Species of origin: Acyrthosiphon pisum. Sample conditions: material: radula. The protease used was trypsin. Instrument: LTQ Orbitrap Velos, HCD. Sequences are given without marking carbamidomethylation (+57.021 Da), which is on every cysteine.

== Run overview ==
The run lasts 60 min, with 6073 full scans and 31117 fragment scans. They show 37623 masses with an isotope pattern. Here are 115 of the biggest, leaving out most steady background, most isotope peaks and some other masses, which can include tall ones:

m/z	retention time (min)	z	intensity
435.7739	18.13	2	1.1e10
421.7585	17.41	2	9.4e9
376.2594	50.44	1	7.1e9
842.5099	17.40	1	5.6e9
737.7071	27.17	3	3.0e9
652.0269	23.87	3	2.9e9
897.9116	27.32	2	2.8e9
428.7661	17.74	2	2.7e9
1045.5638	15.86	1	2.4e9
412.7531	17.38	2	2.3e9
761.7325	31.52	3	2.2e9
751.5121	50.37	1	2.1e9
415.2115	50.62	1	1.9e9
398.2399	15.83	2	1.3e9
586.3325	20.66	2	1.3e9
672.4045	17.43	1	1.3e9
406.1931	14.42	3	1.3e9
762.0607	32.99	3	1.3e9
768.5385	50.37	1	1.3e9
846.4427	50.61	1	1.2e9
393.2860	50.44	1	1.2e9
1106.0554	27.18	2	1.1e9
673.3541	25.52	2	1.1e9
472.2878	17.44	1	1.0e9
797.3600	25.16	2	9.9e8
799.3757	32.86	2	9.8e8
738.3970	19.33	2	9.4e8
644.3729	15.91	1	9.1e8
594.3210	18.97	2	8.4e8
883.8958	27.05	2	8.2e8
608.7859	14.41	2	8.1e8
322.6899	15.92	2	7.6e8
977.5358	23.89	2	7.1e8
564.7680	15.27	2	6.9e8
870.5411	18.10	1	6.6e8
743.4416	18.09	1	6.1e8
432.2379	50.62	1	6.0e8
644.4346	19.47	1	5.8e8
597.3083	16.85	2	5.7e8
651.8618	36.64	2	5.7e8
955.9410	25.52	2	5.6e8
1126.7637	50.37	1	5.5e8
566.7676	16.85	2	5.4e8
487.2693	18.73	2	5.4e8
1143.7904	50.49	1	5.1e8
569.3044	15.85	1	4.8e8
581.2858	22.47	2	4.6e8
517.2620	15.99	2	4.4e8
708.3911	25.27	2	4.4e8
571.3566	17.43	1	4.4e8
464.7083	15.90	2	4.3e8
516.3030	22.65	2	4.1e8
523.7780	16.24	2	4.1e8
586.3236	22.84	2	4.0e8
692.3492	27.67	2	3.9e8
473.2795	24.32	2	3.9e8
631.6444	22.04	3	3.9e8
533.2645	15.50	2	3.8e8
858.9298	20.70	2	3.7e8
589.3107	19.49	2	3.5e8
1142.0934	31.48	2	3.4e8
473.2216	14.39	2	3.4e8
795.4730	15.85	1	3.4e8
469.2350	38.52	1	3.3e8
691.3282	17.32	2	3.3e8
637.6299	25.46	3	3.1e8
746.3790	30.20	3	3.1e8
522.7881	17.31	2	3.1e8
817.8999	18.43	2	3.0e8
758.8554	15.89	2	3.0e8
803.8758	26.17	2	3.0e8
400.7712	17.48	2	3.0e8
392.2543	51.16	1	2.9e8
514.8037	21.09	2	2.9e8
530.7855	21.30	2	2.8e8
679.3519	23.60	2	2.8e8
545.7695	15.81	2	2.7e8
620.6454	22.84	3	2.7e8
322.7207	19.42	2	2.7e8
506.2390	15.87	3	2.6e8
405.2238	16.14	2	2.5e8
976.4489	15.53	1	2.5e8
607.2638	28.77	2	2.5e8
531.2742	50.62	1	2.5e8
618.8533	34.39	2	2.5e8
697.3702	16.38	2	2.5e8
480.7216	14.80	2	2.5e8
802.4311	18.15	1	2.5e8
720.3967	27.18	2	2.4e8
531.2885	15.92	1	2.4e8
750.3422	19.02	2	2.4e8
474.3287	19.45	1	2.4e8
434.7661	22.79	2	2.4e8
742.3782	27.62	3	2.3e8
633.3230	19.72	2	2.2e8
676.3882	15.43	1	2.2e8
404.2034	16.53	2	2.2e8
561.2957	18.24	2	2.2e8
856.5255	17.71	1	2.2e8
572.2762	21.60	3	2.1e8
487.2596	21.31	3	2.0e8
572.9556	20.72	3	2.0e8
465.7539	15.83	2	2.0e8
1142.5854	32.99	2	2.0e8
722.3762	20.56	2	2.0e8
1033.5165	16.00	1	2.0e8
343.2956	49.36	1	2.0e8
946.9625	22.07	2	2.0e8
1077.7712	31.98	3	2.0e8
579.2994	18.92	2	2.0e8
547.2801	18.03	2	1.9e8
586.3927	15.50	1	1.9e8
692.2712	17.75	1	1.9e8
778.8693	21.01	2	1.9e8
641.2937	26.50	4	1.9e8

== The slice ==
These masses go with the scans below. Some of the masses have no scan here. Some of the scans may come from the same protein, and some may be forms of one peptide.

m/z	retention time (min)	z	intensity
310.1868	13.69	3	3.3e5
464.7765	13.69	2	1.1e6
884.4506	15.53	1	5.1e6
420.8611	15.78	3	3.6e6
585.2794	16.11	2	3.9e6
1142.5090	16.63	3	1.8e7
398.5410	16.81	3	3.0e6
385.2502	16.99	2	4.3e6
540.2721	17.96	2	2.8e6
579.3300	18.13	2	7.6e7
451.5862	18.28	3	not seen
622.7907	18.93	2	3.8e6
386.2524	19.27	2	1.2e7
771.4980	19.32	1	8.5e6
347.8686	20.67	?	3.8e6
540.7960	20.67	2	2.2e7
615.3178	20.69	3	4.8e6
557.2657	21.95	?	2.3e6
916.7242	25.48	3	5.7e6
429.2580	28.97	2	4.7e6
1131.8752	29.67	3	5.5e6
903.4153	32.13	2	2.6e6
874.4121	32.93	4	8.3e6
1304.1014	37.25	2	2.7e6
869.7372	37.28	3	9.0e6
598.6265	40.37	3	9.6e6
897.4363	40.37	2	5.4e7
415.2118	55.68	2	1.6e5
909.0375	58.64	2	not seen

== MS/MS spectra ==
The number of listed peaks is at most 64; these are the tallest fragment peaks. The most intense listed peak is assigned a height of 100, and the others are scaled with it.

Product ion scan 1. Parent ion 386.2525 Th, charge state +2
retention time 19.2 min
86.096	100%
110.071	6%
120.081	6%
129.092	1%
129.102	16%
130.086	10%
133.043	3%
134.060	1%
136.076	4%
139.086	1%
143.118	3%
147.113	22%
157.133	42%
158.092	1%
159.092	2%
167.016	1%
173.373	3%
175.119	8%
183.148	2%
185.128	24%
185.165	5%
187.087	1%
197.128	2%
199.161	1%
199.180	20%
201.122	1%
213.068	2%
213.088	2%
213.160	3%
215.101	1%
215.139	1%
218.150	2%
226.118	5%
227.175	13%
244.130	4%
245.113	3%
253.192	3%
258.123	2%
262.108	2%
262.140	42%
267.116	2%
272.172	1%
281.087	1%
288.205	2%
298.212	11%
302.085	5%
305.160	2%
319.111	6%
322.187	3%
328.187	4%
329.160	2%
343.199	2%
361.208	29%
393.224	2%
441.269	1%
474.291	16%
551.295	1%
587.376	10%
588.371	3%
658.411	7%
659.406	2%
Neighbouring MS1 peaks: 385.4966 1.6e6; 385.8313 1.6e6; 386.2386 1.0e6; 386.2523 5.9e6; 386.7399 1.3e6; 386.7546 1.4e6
Peptide call: LAIVLDK
How sure: 0.90
Close rivals: LAILVDK (prob. 0.05)
Two adjacent residues could be the other way round.
From: Uncharacterized protein (A0A8R2D3K8)
Annotated peaks for the leading candidate:
immonium L/I	86.096
y(1)-H2O	129.102
y(1)-NH3	130.086
y(1)	147.113
a(2)	157.133
b(2)	185.128
int(IV-CO)	185.165
int(IV)	213.160
y(2)-H2O	244.130
y(2)-NH3	245.113
y(2)	262.140
b(3)	298.212
int(VLD)	328.187
int(IVLD)	441.269
y(4)	474.291
y(5)	587.376
y(6)	658.411

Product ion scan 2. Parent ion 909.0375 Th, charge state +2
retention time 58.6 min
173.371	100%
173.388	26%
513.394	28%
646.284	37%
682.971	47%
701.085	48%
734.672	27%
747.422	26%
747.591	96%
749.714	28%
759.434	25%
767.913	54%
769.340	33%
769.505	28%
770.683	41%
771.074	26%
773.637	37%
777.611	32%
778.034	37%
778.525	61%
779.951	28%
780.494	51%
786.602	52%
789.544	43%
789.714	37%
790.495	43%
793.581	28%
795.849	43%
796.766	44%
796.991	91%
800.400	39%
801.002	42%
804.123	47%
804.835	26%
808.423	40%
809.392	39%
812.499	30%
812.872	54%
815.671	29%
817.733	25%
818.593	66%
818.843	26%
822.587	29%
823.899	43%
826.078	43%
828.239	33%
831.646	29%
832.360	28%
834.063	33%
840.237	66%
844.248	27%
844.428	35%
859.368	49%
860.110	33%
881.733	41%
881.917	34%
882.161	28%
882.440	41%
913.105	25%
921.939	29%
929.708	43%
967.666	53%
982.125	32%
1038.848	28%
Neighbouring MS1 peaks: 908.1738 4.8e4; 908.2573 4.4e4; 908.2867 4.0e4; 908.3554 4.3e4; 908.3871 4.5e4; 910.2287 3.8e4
Peptide call: no reliable match

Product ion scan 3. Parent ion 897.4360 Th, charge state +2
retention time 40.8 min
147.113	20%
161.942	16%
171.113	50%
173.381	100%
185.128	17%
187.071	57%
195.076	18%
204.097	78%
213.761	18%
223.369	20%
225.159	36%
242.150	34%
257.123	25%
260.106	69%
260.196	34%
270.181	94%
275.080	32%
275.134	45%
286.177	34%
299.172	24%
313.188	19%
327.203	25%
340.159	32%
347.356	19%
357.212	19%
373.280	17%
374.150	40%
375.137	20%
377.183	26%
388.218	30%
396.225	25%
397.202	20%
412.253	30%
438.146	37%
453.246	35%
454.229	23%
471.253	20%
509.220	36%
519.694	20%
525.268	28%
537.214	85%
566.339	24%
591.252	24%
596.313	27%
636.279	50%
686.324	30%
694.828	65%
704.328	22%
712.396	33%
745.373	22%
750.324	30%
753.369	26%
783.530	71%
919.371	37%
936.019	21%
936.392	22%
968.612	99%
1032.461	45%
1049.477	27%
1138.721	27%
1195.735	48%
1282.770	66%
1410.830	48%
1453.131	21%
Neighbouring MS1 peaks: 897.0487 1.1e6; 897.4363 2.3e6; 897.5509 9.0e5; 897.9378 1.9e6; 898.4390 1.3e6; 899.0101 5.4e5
Peptide call: VCNYVNWIQQTIAAN
How sure: 0.99
From: Trypsin (P00761, Sus scrofa), a common contaminant
Annotated peaks:
y(2)-NH3	187.071
y(2)	204.097
y(3)-H2O	257.123
b(2)	260.106
y(3)	275.134
int(TIA)	286.177
int(TIAA)	357.212
b(3)	374.150
int(NYV)	377.183
y(4)	388.218
int(CNY)	438.146
y(5)-H2O	471.253
a(4)	509.220
b(4)	537.214
b(5)	636.279
y(7)	745.373
b(6)	750.324
b(7)-NH3	919.371
b(7)	936.392
b(8)-NH3	1032.461
b(8)	1049.477
Likely co-fragmented peptide: VAVLGASGGIGQPLSLLLK/2 at m/z 897.05, with y(1) 147.113, b(2) 171.113, y(2) 260.196, b(3) 270.181, y(3) 373.280, b(9) 712.396, y(7) 783.530, y(9) 968.612, y(11) 1138.721, y(12) 1195.735, y(13) 1282.770, y(15) 1410.830

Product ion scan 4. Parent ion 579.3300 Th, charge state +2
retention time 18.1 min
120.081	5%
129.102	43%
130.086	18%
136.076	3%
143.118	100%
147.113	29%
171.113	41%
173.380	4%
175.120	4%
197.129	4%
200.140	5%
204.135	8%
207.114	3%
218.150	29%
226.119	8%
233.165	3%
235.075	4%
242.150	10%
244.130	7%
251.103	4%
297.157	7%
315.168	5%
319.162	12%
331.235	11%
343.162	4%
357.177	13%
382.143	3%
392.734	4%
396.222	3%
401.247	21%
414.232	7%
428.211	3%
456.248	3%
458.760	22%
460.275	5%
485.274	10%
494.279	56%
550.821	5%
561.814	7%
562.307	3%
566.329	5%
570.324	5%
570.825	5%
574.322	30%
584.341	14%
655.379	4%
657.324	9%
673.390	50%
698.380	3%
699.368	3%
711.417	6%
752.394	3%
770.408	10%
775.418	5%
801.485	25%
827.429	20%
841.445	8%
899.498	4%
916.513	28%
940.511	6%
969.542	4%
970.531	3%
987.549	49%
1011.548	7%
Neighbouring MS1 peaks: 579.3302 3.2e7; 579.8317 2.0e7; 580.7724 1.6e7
Peptide call: LQTLQNELAK
How sure: 0.85
From: AAA+ ATPase domain-containing protein (A0A8R2JVZ0)
Annotated peaks:
y(1)-H2O	129.102
y(1)-NH3	130.086
y(1)	147.113
y(2)-H2O	200.140
y(2)	218.150
b(2)	242.150
y(3)	331.235
int(NEL)	357.177
y(8)++	458.760
y(4)	460.275
b(5)-H2O	566.329
precursor-H2O++	570.324
precursor-H2O++ M+1	570.825
y(5)	574.322
b(5)	584.341
b(6)	698.380
b(7)	827.429
y(8)	916.513
b(8)	940.511
b(9)	1011.548

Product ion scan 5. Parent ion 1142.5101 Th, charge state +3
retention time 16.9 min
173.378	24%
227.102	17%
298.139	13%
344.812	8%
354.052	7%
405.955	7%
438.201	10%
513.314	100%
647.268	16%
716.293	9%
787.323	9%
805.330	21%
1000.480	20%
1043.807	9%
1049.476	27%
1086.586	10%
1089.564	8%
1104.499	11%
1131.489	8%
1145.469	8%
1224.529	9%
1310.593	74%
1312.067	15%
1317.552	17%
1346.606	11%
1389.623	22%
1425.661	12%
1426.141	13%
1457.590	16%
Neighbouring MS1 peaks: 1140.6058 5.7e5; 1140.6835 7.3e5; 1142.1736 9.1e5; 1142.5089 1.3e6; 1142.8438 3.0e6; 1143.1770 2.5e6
Peptide call: EM[Oxidation]DTIQASSCENN[Deamidated]LKEVLKSNECEPAHFK
How sure: 0.25
Close rivals: EM[Oxidation]DTIQASSCEN[Deamidated]NLKEVLKSNECEPAHFK (prob. 0.25); EM[Oxidation]DTIQASSCENNLKEVLKSNECEPAHFK picked at isotope +1 (prob. 0.05)
The extra dalton could be deamidation or an isotope peak.
From: Kelch-like protein diablo (A0A8R2D602), if the peptide is right
Annotated peaks for the leading candidate:
b(6)-H2O	716.293
b(7)-H2O	787.323
b(7)	805.330
b(19)++	1104.499
y(9)	1131.489
y(11)	1346.606

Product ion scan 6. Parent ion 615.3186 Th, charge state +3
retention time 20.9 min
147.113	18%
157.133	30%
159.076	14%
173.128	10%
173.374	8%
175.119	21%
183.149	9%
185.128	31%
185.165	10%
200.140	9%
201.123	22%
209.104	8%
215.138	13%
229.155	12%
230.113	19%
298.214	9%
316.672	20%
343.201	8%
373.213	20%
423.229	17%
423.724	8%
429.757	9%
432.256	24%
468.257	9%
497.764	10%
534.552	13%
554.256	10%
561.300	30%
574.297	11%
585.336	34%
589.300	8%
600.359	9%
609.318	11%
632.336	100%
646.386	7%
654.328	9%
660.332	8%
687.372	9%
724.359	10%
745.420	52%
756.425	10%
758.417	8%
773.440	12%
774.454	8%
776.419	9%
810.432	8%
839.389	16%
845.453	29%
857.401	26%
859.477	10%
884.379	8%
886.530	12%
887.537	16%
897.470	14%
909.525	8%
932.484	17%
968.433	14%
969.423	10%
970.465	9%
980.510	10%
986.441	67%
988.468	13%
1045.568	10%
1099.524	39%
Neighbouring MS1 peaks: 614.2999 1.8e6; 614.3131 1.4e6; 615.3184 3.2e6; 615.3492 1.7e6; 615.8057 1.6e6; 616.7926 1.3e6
Peptide call: SPSPDTTVSNIIGSEINI
How sure: 0.40
Close rivals: LSPVTSPYNSPCPLRR (prob. 0.10)
More than one sequence is compatible with the scan.
From: Uncharacterized protein (A0A8R1W1E4), if the peptide is right
Annotated peaks for the leading candidate:
precursor-H2O+++	609.318
y(6)	632.336
y(7)	745.420
b(10)-H2O	968.433
b(10)-NH3	969.423
b(10)	986.441
b(11)	1099.524

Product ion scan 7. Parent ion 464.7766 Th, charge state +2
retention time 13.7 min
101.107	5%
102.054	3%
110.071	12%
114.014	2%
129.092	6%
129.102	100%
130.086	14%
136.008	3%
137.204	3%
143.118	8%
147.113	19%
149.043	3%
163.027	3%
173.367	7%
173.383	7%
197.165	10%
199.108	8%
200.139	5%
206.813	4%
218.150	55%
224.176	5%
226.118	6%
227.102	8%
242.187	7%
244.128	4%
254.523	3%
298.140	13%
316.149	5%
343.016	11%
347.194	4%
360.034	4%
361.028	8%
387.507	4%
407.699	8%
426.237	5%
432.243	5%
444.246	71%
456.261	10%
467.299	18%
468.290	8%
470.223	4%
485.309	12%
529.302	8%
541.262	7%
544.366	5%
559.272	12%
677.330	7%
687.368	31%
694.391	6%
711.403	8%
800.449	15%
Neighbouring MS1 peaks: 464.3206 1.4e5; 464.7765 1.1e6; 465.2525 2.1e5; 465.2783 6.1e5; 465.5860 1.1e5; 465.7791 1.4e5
Peptide call: KIKDPEAK
How sure: 0.99
From: Calreticulin (A0A8R1W400)
Annotated peaks:
a(1)	101.107
immonium E	102.054
y(1)-H2O	129.102
y(1)-NH3	130.086
y(1)	147.113
int(PE-CO)	199.108
y(2)-H2O	200.139
y(2)	218.150
b(2)-H2O	224.176
int(PE)	227.102
b(2)	242.187
int(KD)	244.128
int(PEA)	298.140
y(3)	347.194
y(4)-H2O	426.237
y(4)	444.246
precursor-NH3++	456.261
b(4)-H2O	467.299
int(KDPE)	470.223
b(4)	485.309
y(5)-H2O	541.262
y(5)	559.272
y(6)	687.368
b(6)	711.403
y(7)	800.449

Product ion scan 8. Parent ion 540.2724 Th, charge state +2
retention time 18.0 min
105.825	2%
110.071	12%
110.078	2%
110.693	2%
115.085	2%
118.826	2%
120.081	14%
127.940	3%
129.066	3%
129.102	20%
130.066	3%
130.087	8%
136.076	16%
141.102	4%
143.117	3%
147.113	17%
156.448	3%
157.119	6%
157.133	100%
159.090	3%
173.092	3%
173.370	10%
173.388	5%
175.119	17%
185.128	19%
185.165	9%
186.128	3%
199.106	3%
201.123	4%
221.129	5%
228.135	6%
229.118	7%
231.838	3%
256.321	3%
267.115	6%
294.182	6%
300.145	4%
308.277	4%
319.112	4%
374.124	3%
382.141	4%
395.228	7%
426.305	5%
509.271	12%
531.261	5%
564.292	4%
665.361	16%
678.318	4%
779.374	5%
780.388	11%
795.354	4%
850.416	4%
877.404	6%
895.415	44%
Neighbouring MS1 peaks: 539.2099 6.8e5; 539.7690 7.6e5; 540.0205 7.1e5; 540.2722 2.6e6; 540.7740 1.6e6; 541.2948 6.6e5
Peptide call: AIDDGVNTFK
How sure: 0.99
From: T-complex protein 1 subunit theta (A0A8R2A4X0)
Annotated peaks:
immonium F	120.081
y(1)-H2O	129.102
y(1)-NH3	130.087
y(1)	147.113
a(2)	157.133
b(2)	185.128
int(ID-CO)	201.123
int(ID)	229.118
y(2)	294.182
y(3)	395.228
y(4)	509.271
precursor-H2O++	531.261
y(6)	665.361
y(7)	780.388
y(8)-H2O	877.404
y(8)	895.415

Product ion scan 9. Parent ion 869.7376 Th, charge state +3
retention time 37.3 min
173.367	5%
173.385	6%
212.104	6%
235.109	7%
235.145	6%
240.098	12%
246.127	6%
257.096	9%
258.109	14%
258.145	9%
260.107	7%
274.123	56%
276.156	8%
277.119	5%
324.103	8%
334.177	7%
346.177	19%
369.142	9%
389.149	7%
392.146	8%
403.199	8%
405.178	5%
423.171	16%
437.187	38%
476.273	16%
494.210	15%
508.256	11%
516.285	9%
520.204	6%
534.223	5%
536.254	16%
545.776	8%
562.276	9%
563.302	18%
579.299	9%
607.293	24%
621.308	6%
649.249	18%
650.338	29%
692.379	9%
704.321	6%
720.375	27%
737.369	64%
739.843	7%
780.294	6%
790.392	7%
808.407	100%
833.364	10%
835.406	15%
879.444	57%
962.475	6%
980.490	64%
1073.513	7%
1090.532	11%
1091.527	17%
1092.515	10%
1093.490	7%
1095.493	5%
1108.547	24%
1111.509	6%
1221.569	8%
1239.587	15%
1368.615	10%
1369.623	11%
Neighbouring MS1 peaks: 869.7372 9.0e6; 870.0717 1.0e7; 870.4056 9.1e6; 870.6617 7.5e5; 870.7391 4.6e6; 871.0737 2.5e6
Peptide call: LCYVALDFEQEM[Oxidation]QTAASSSALEK
How sure: 0.90
From: Actin (A0A8R2A9Y3)
Annotated peaks:
a(2)	246.127
y(2)-H2O	258.145
b(2)	274.123
y(2)	276.156
int(YVA)	334.177
int(DFE)	392.146
int(FEQ)	405.178
int(CYV)	423.171
b(3)	437.187
int(CYVA)	494.210
int(DFEQ)	520.204
int(FEQE)	534.223
b(4)	536.254
a(5)	579.299
b(5)	607.293
a(6)	692.379
b(6)	720.375
y(14)-H2O++	739.843
b(7)	835.406
b(9)	1111.509
b(10)-H2O	1221.569
b(10)	1239.587
b(11)	1368.615
b(11) M+1	1369.623

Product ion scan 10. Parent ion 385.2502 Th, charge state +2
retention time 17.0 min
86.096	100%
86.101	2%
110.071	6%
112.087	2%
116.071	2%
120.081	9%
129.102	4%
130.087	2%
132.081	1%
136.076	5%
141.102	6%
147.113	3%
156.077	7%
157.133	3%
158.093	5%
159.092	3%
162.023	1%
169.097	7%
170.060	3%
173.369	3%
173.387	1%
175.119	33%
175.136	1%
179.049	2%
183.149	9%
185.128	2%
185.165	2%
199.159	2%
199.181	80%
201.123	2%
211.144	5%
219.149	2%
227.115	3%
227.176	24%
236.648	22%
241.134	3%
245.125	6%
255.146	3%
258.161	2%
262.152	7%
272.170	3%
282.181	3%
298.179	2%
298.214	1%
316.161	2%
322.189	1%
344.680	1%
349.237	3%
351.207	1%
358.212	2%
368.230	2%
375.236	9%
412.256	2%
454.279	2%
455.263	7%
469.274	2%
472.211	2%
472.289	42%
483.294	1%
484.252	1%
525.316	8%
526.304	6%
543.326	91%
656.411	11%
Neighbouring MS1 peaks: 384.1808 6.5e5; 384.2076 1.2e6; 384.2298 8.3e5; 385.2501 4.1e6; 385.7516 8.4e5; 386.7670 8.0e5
Peptide call: ILAPISR
How sure: 0.50
Close rivals: LLAPLSR (prob. 0.50)
I/L variants: identical fragment masses.
Annotated peaks for the leading candidate:
immonium L/I	86.096
immonium R-NH3	112.087
int(AP-CO)	141.102
int(LA-CO)	157.133
y(1)-NH3	158.093
int(AP)	169.097
y(1)	175.119
int(PI-CO)	183.149
int(LA)	185.128
a(2)	199.181
int(IS)	201.123
int(PI)	211.144
b(2)	227.176
y(4)++	236.648
y(2)-NH3	245.125
y(2)	262.152
y(5)++	272.170
int(LAP)	282.181
int(PIS)	298.179
b(3)	298.214
y(3)-NH3	358.212
y(3)	375.236
y(4)-H2O	454.279
y(4)-NH3	455.263
y(4)	472.289
y(5)-H2O	525.316
y(5)-NH3	526.304
y(5)	543.326
y(6)	656.411

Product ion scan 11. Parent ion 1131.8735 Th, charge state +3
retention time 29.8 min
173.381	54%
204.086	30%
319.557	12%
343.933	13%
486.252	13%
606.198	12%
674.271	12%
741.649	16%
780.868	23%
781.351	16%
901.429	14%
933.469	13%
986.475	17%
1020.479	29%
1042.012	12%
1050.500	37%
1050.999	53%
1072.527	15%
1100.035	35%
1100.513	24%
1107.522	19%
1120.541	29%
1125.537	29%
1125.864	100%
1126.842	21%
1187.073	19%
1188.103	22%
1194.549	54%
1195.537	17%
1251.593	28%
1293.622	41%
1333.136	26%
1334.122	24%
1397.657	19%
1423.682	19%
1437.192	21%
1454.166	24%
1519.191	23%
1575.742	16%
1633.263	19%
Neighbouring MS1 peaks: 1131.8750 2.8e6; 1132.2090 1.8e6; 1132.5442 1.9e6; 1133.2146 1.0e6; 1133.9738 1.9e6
Peptide call: KDIENQYETQITQIEHEVSSSGQEVQSSAK picked at isotope +1
How sure: 0.60
Close rivals: KDIENQ[Deamidated]YETQITQIEHEVSSSGQEVQSSAK (prob. 0.15); KDIEN[Deamidated]QYETQITQIEHEVSSSGQEVQSSAK (prob. 0.15)
Annotated peaks for the leading candidate:
b(4)	486.252
y(17)++	901.429
y(9)	933.469
b(8)	1020.479
b(17)++	1050.500
b(17)++ M+1	1050.999
y(20)++	1072.527
b(18)++	1100.035
y(11)	1107.522
precursor-H2O+++	1125.537
precursor-NH3+++	1125.864
b(20)++	1187.073
y(12)	1194.549
y(23)++	1251.593
y(13)	1293.622
y(24)++	1333.136
b(25)++	1437.192
y(26)++	1454.166

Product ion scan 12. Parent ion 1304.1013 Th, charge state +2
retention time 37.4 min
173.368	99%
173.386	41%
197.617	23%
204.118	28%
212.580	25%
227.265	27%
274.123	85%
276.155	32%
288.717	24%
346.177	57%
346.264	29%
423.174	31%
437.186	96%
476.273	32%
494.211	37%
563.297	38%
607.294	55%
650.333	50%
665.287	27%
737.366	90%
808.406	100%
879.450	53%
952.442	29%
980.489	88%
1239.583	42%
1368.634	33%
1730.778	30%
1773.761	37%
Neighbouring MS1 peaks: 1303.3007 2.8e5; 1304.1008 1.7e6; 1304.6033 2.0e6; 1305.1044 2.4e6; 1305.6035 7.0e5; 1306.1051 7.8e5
The same neutral mass as scan 9, in a different charge state and at about the same time. Shared peaks include that scan's b(2), b(3), b(5), b(10), b(11) and y(2).
Peptide call: LCYVALDFEQEM[Oxidation]QTAASSSALEK
How sure: 0.90
From: Actin (A0A8R2A9Y3)
Annotated peaks:
b(2)	274.123
y(2)	276.155
int(CYV)	423.174
b(3)	437.186
int(CYVA)	494.211
b(5)	607.294
b(10)	1239.583
b(11)	1368.634

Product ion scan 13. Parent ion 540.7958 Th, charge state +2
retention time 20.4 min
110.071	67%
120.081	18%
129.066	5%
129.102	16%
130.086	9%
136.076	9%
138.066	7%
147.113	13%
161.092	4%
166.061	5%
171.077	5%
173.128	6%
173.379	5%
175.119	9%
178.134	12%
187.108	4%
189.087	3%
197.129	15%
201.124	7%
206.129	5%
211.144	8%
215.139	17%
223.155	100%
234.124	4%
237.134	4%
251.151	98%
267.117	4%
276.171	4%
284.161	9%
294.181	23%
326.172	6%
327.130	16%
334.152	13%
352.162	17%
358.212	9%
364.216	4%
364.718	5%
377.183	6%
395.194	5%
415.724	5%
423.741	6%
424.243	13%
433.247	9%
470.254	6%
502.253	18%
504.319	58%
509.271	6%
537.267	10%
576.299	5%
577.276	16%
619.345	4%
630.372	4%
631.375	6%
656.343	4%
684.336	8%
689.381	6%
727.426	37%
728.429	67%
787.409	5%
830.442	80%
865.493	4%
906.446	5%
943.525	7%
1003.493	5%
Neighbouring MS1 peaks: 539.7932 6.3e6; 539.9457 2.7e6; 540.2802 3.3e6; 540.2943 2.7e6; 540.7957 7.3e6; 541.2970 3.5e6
Peptide call: HLPNDPLFK
How sure: 0.99
From: Citrate synthase (A0A8R2A8S1)
Annotated peaks:
immonium H	110.071
immonium F	120.081
y(1)-H2O	129.102
y(1)-NH3	130.086
y(1)	147.113
int(LP)	211.144
a(2)	223.155
b(2)	251.151
y(2)-H2O	276.171
y(2)	294.181
int(DPL)	326.172
int(PND)	327.130
int(PLF)	358.212
y(7)++	415.724
y(4)	504.319
int(PNDPL)	537.267
b(5)	577.276
y(5)	619.345
int(PNDPLF)	684.336
b(7)	787.409
y(7)	830.442
y(8)	943.525

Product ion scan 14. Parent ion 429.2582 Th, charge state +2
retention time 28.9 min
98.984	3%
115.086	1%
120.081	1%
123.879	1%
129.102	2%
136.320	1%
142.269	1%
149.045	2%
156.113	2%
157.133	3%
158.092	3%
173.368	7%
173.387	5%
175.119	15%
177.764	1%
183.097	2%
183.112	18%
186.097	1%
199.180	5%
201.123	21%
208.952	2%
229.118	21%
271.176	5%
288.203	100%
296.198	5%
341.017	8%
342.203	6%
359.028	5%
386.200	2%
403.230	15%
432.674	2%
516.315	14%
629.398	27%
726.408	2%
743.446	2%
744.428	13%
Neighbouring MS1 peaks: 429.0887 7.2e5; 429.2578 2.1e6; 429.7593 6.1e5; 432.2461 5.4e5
Peptide call: LDILDLR
How sure: 0.35
Close rivals: IDLLDLR (prob. 0.30); IDLLDIR (prob. 0.30)
I/L variants: identical fragment masses.
Annotated peaks for the leading candidate:
y(1)-NH3	158.092
y(1)	175.119
a(2)	201.123
b(2)	229.118
y(2)-NH3	271.176
y(2)	288.203
b(3)	342.203
y(3)-NH3	386.200
y(3)	403.230
y(4)	516.315
y(5)	629.398
y(6)	744.428

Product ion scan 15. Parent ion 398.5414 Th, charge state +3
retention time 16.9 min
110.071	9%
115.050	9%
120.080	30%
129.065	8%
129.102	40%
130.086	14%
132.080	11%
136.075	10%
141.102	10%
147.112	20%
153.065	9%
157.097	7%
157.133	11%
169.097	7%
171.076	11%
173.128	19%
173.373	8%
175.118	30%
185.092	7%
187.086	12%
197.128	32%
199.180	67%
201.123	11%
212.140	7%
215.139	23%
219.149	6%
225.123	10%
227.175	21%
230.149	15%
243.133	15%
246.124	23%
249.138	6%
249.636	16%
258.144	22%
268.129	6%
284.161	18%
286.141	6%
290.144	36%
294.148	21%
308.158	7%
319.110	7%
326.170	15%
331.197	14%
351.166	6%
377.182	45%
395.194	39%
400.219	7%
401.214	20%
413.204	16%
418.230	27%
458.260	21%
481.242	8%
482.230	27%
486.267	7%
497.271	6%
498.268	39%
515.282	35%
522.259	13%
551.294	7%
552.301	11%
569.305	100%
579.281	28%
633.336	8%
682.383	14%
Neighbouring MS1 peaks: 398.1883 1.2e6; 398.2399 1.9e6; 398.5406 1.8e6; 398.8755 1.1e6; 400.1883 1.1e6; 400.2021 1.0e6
Peptide call: EITSLAPSTM[Oxidation]K
How sure: 0.99
From: Actin (A0A8R2A9Y3)
Annotated peaks:
y(1)-H2O	129.102
y(1)-NH3	130.086
y(1)	147.112
a(2)	215.139
b(2)-H2O	225.123
y(2)-CH4SO	230.149
b(2)	243.133
y(5)-CH4SO++	258.144
int(PST-H2O)	268.129
int(PST)	286.141
y(5)++	290.144
y(2)	294.148
b(3)-H2O	326.170
y(3)-CH4SO	331.197
y(3)-H2O	377.182
y(3)	395.194
b(4)-H2O	413.204
y(4)-CH4SO	418.230
y(4)	482.230
y(5)-CH4SO	515.282
y(5)	579.281

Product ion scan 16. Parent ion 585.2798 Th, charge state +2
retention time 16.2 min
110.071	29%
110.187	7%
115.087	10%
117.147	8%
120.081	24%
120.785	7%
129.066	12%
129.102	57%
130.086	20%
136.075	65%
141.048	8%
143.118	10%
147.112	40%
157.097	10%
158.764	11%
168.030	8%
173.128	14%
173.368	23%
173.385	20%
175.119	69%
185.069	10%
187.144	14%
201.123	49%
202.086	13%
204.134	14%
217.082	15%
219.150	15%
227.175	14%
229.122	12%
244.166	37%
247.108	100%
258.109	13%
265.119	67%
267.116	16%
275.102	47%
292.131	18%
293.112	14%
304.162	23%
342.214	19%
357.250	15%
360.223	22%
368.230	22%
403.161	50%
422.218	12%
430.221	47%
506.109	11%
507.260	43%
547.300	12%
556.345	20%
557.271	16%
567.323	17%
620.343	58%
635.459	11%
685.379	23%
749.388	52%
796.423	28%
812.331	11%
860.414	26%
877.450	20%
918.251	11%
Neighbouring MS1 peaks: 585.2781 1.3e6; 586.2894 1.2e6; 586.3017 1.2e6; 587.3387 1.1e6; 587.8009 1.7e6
Peptide call: EYQELM[Oxidation]NVK
How sure: 0.95
Annotated peaks:
y(1)-H2O	129.102
y(1)-NH3	130.086
immonium Y	136.075
y(1)	147.112
a(2)	265.119
b(2)-H2O	275.102
b(2)	293.112
y(3)-H2O	342.214
y(3)	360.223
b(3)-H2O	403.161
y(7)-H2O++	430.221
y(4)	507.260
y(5)-CH4SO	556.345
y(5)	620.343
y(6)	749.388
y(7)-NH3	860.414
y(7)	877.450

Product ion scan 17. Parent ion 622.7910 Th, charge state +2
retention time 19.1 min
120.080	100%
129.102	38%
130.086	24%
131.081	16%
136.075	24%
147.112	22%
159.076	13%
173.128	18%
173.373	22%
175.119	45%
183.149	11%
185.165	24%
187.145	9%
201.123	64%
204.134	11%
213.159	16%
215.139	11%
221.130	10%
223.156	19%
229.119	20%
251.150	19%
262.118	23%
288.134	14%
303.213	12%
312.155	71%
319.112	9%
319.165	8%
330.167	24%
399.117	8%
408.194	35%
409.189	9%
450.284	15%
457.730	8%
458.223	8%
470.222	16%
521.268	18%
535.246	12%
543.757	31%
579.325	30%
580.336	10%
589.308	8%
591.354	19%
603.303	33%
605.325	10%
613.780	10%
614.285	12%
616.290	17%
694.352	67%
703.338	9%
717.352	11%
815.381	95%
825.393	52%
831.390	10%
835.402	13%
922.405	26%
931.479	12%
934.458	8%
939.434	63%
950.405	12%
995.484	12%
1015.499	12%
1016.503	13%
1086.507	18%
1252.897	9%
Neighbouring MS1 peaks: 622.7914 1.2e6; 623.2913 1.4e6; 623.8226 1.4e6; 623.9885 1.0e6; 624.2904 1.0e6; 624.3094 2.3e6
Peptide call: GTFNMDEFKR
How sure: 0.99
From: Elongation factor 1-gamma (ACYPI005647, C4WVW3)
Annotated peaks:
immonium F	120.080
a(2)	131.081
b(2)	159.076
y(1)	175.119
b(3)-H2O	288.134
y(2)	303.213
y(3)	450.284
y(7)++	470.222
y(8)-NH3++	535.246
y(8)++	543.757
y(4)	579.325
precursor-H2O++	613.780
precursor-H2O++ M+1	614.285
y(5)	694.352
y(6)	825.393
y(7)-NH3	922.405
y(7)	939.434
y(8)	1086.507

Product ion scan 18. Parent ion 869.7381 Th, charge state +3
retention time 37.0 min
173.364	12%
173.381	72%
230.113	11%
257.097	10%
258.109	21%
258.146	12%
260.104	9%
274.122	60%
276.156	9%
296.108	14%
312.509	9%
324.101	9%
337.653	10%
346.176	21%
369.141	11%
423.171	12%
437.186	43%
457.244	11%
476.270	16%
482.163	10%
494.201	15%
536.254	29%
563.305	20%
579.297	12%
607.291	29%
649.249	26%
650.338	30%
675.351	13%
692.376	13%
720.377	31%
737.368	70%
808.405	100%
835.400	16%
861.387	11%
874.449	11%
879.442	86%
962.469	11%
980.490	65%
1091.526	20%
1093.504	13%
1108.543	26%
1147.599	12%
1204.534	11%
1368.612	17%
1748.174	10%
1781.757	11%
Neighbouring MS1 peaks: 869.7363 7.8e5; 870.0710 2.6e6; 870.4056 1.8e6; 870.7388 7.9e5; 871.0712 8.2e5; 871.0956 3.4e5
The same precursor as scan 9 and at about the same time. Shared peaks include scan 9's b(2), b(3), b(4), b(5), b(6), b(7), b(11) and y(2).
Peptide call: LCYVALDFEQEM[Oxidation]QTAASSSALEK
How sure: 0.90
From: Actin (A0A8R2A9Y3)
Annotated peaks:
int(AAS)	230.113
y(2)-H2O	258.146
b(2)	274.122
y(2)	276.156
int(CYV)	423.171
b(3)	437.186
b(4)	536.254
a(5)	579.297
b(5)	607.291
a(6)	692.376
b(6)	720.377
b(7)	835.400
b(9)-H2O	1093.504
b(11)	1368.612

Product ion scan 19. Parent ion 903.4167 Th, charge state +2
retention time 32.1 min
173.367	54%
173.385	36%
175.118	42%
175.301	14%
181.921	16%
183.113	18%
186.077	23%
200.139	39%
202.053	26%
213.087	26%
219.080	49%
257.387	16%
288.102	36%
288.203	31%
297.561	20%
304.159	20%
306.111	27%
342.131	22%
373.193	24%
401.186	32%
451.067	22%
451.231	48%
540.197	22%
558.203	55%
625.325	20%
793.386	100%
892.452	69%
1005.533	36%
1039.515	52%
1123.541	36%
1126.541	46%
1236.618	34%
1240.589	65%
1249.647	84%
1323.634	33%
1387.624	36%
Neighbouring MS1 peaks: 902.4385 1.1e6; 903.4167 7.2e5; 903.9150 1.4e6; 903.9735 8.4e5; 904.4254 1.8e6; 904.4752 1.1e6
Peptide call: AM[Oxidation]SIM[Oxidation]NSFVNDLFER
How sure: 0.99
From: Histone H2B (100166581, J9K3R4)
Annotated peaks:
y(1)	175.118
b(2)	219.080
b(3)-H2O	288.102
y(2)	304.159
b(3)	306.111
b(4)-H2O	401.186
y(3)	451.231
y(6)	793.386
y(7)	892.452
y(8)	1039.515
y(9)	1126.541
y(10)	1240.589
y(11)-CH4SO	1323.634
y(11)	1387.624

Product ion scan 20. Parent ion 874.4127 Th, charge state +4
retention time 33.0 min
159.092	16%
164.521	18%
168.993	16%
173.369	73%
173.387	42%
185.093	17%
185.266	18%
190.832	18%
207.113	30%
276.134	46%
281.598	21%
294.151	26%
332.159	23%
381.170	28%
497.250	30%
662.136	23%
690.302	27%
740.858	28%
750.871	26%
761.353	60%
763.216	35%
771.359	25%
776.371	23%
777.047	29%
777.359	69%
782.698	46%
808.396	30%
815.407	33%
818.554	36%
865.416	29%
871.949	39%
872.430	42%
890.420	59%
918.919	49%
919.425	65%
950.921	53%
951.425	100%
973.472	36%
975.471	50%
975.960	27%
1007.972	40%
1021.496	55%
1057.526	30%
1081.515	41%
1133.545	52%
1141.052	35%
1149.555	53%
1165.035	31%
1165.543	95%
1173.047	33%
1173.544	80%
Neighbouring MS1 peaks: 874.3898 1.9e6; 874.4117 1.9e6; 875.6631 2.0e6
Peptide call: FRCPESLFQPSFLGMESAGIHETTYNSIM[Oxidation]K picked at isotope +1
How sure: 0.90
From: Actin (A0A8R2A9Y3)
Annotated peaks:
y(2)	294.151
b(5)	690.302
y(13)++	740.858
y(6)	771.359
y(21)+++	777.047
y(7)	872.430
b(7)	890.420
y(8)	973.472
y(21)++	1165.035
b(9)	1165.543

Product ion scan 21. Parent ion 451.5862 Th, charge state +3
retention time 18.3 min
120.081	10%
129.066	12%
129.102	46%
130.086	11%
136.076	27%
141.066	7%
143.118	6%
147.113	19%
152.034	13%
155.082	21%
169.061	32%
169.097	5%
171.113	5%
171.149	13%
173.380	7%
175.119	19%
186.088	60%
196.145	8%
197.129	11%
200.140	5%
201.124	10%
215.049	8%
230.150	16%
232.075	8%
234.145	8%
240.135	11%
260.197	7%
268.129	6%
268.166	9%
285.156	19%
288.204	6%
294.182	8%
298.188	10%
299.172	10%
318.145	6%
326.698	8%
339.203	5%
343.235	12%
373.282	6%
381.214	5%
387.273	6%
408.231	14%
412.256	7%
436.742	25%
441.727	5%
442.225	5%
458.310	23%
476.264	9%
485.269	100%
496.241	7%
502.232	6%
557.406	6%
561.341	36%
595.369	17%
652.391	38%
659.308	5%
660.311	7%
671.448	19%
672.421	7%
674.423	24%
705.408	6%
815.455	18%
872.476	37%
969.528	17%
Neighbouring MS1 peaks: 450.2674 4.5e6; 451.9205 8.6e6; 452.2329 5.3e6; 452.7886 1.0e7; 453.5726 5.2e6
Peptide call: GQVVPGYGHAVLR
How sure: 0.99
From: Citrate synthase (A0A8R2A8S1)
Annotated peaks:
immonium Y	136.076
int(AV-CO)	143.118
int(PG)	155.082
b(2)-NH3	169.061
int(AV)	171.113
y(1)	175.119
b(2)	186.088
int(VP)	197.129
b(3)-NH3	268.129
b(3)	285.156
y(2)	288.204
y(5)++	298.188
int(PGY)	318.145
y(6)++	326.698
y(3)	387.273
y(7)++	408.231
y(8)++	436.742
y(4)	458.310
y(9)++	485.269
y(5)	595.369
y(6)	652.391
y(7)	815.455
y(8)	872.476
y(9)	969.528

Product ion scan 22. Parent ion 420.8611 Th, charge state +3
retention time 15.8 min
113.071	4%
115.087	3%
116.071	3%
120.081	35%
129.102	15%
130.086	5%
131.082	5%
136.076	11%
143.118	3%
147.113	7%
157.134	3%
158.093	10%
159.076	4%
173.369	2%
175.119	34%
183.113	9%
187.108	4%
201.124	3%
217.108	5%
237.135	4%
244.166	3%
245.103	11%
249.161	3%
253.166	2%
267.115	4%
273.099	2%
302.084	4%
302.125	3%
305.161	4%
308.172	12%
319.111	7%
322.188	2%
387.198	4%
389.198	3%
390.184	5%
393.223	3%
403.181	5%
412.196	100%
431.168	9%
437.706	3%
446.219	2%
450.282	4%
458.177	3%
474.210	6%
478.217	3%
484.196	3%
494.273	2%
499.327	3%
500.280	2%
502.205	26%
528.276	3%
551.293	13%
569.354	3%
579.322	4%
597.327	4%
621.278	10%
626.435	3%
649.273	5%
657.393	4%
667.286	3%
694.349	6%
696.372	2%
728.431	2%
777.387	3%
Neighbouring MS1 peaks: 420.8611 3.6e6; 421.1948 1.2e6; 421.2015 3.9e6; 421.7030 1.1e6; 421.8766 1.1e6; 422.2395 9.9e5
Against scan 17, this peptide measures about 15.99 Da heavier. The peaks in common include that scan's b(2), y(1), y(3), y(4) and y(5). Moved by the same mass, divided by the ion's charge: that scan's y(7)++ to 478.217.
Peptide call: GTFNM[Oxidation]DEFKR
How sure: 0.98
From: Elongation factor 1-gamma (ACYPI005647, C4WVW3)
Annotated peaks:
immonium F	120.081
a(2)	131.082
y(1)-NH3	158.093
b(2)	159.076
y(1)	175.119
y(6)-H2O++	412.196
y(7)-CH4SO++	446.219
y(3)	450.282
y(7)++	478.217
y(4)	579.322
y(5)	694.349
y(6)-CH4SO	777.387

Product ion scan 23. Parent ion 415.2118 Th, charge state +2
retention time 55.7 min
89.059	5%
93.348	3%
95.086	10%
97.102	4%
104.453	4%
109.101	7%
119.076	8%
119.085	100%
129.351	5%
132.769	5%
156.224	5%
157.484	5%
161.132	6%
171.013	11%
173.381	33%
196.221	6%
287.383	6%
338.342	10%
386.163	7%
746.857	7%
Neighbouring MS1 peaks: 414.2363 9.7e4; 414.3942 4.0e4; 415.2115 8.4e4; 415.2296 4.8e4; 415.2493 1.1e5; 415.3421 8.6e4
Peptide call: no reliable match

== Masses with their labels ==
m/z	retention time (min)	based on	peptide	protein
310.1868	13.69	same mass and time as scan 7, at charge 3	KIKDPEAK	Calreticulin (A0A8R1W400)
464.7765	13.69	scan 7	KIKDPEAK	Calreticulin (A0A8R1W400)
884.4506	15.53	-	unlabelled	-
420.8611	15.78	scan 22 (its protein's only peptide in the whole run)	GTFNM[Oxidation]DEFKR	Elongation factor 1-gamma (C4WVW3) (rests on one peptide)
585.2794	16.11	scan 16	EYQELM[Oxidation]NVK	-
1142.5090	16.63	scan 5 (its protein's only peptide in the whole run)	EM[Oxidation]DTIQASSCENN[Deamidated]LKEVLKSNECEPAHFK (only a guess)	Kelch-like protein diablo (A0A8R2D602), if the peptide is right (rests on one peptide)
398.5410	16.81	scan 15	EITSLAPSTM[Oxidation]K	Actin (A0A8R2A9Y3)
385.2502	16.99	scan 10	ILAPISR (I or L uncertain)	-
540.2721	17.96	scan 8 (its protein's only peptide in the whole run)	AIDDGVNTFK	T-complex protein 1 subunit theta (A0A8R2A4X0) (rests on one peptide)
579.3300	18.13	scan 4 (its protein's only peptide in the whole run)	LQTLQNELAK	AAA+ ATPase domain-containing protein (A0A8R2JVZ0) (rests on one peptide)
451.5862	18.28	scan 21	GQVVPGYGHAVLR	Citrate synthase (A0A8R2A8S1)
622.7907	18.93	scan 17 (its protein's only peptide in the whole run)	GTFNMDEFKR	Elongation factor 1-gamma (C4WVW3) (rests on one peptide)
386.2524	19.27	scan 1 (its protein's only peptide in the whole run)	LAIVLDK	Uncharacterized protein (A0A8R2D3K8) (rests on one peptide)
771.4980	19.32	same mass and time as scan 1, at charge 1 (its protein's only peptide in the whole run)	LAIVLDK	Uncharacterized protein (A0A8R2D3K8) (rests on one peptide)
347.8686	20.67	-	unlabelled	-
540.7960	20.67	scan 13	HLPNDPLFK	Citrate synthase (A0A8R2A8S1)
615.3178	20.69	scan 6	SPSPDTTVSNIIGSEINI (only a guess)	Uncharacterized protein (A0A8R1W1E4), if the peptide is right
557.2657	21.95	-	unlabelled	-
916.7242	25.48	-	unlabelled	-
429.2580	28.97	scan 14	LDILDLR (I or L uncertain)	-
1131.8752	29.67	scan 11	KDIENQYETQITQIEHEVSSSGQEVQSSAK picked at isotope +1 (modification uncertain)	-
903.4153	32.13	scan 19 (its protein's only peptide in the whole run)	AM[Oxidation]SIM[Oxidation]NSFVNDLFER	Histone H2B (J9K3R4) (rests on one peptide)
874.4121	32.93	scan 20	FRCPESLFQPSFLGMESAGIHETTYNSIM[Oxidation]K picked at isotope +1	Actin (A0A8R2A9Y3)
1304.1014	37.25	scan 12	LCYVALDFEQEM[Oxidation]QTAASSSALEK	Actin (A0A8R2A9Y3)
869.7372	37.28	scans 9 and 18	LCYVALDFEQEM[Oxidation]QTAASSSALEK	Actin (A0A8R2A9Y3)
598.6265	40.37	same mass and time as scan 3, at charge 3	VCNYVNWIQQTIAAN	Trypsin (P00761) of Sus scrofa, a contaminant
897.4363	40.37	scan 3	VCNYVNWIQQTIAAN	Trypsin (P00761) of Sus scrofa, a contaminant
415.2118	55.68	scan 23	unlabelled	-
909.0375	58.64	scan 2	unlabelled	-

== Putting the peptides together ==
- Scans 9, 12, 15, 18 and 20: 3 peptides of Actin (A0A8R2A9Y3). These scans cover residues 217-239, 256-285 and 317-327 of its 376 residues.
- Scans 13 and 21: 2 peptides of Citrate synthase (A0A8R2A8S1). These scans cover residues 342-354 and 370-378 of its 472 residues.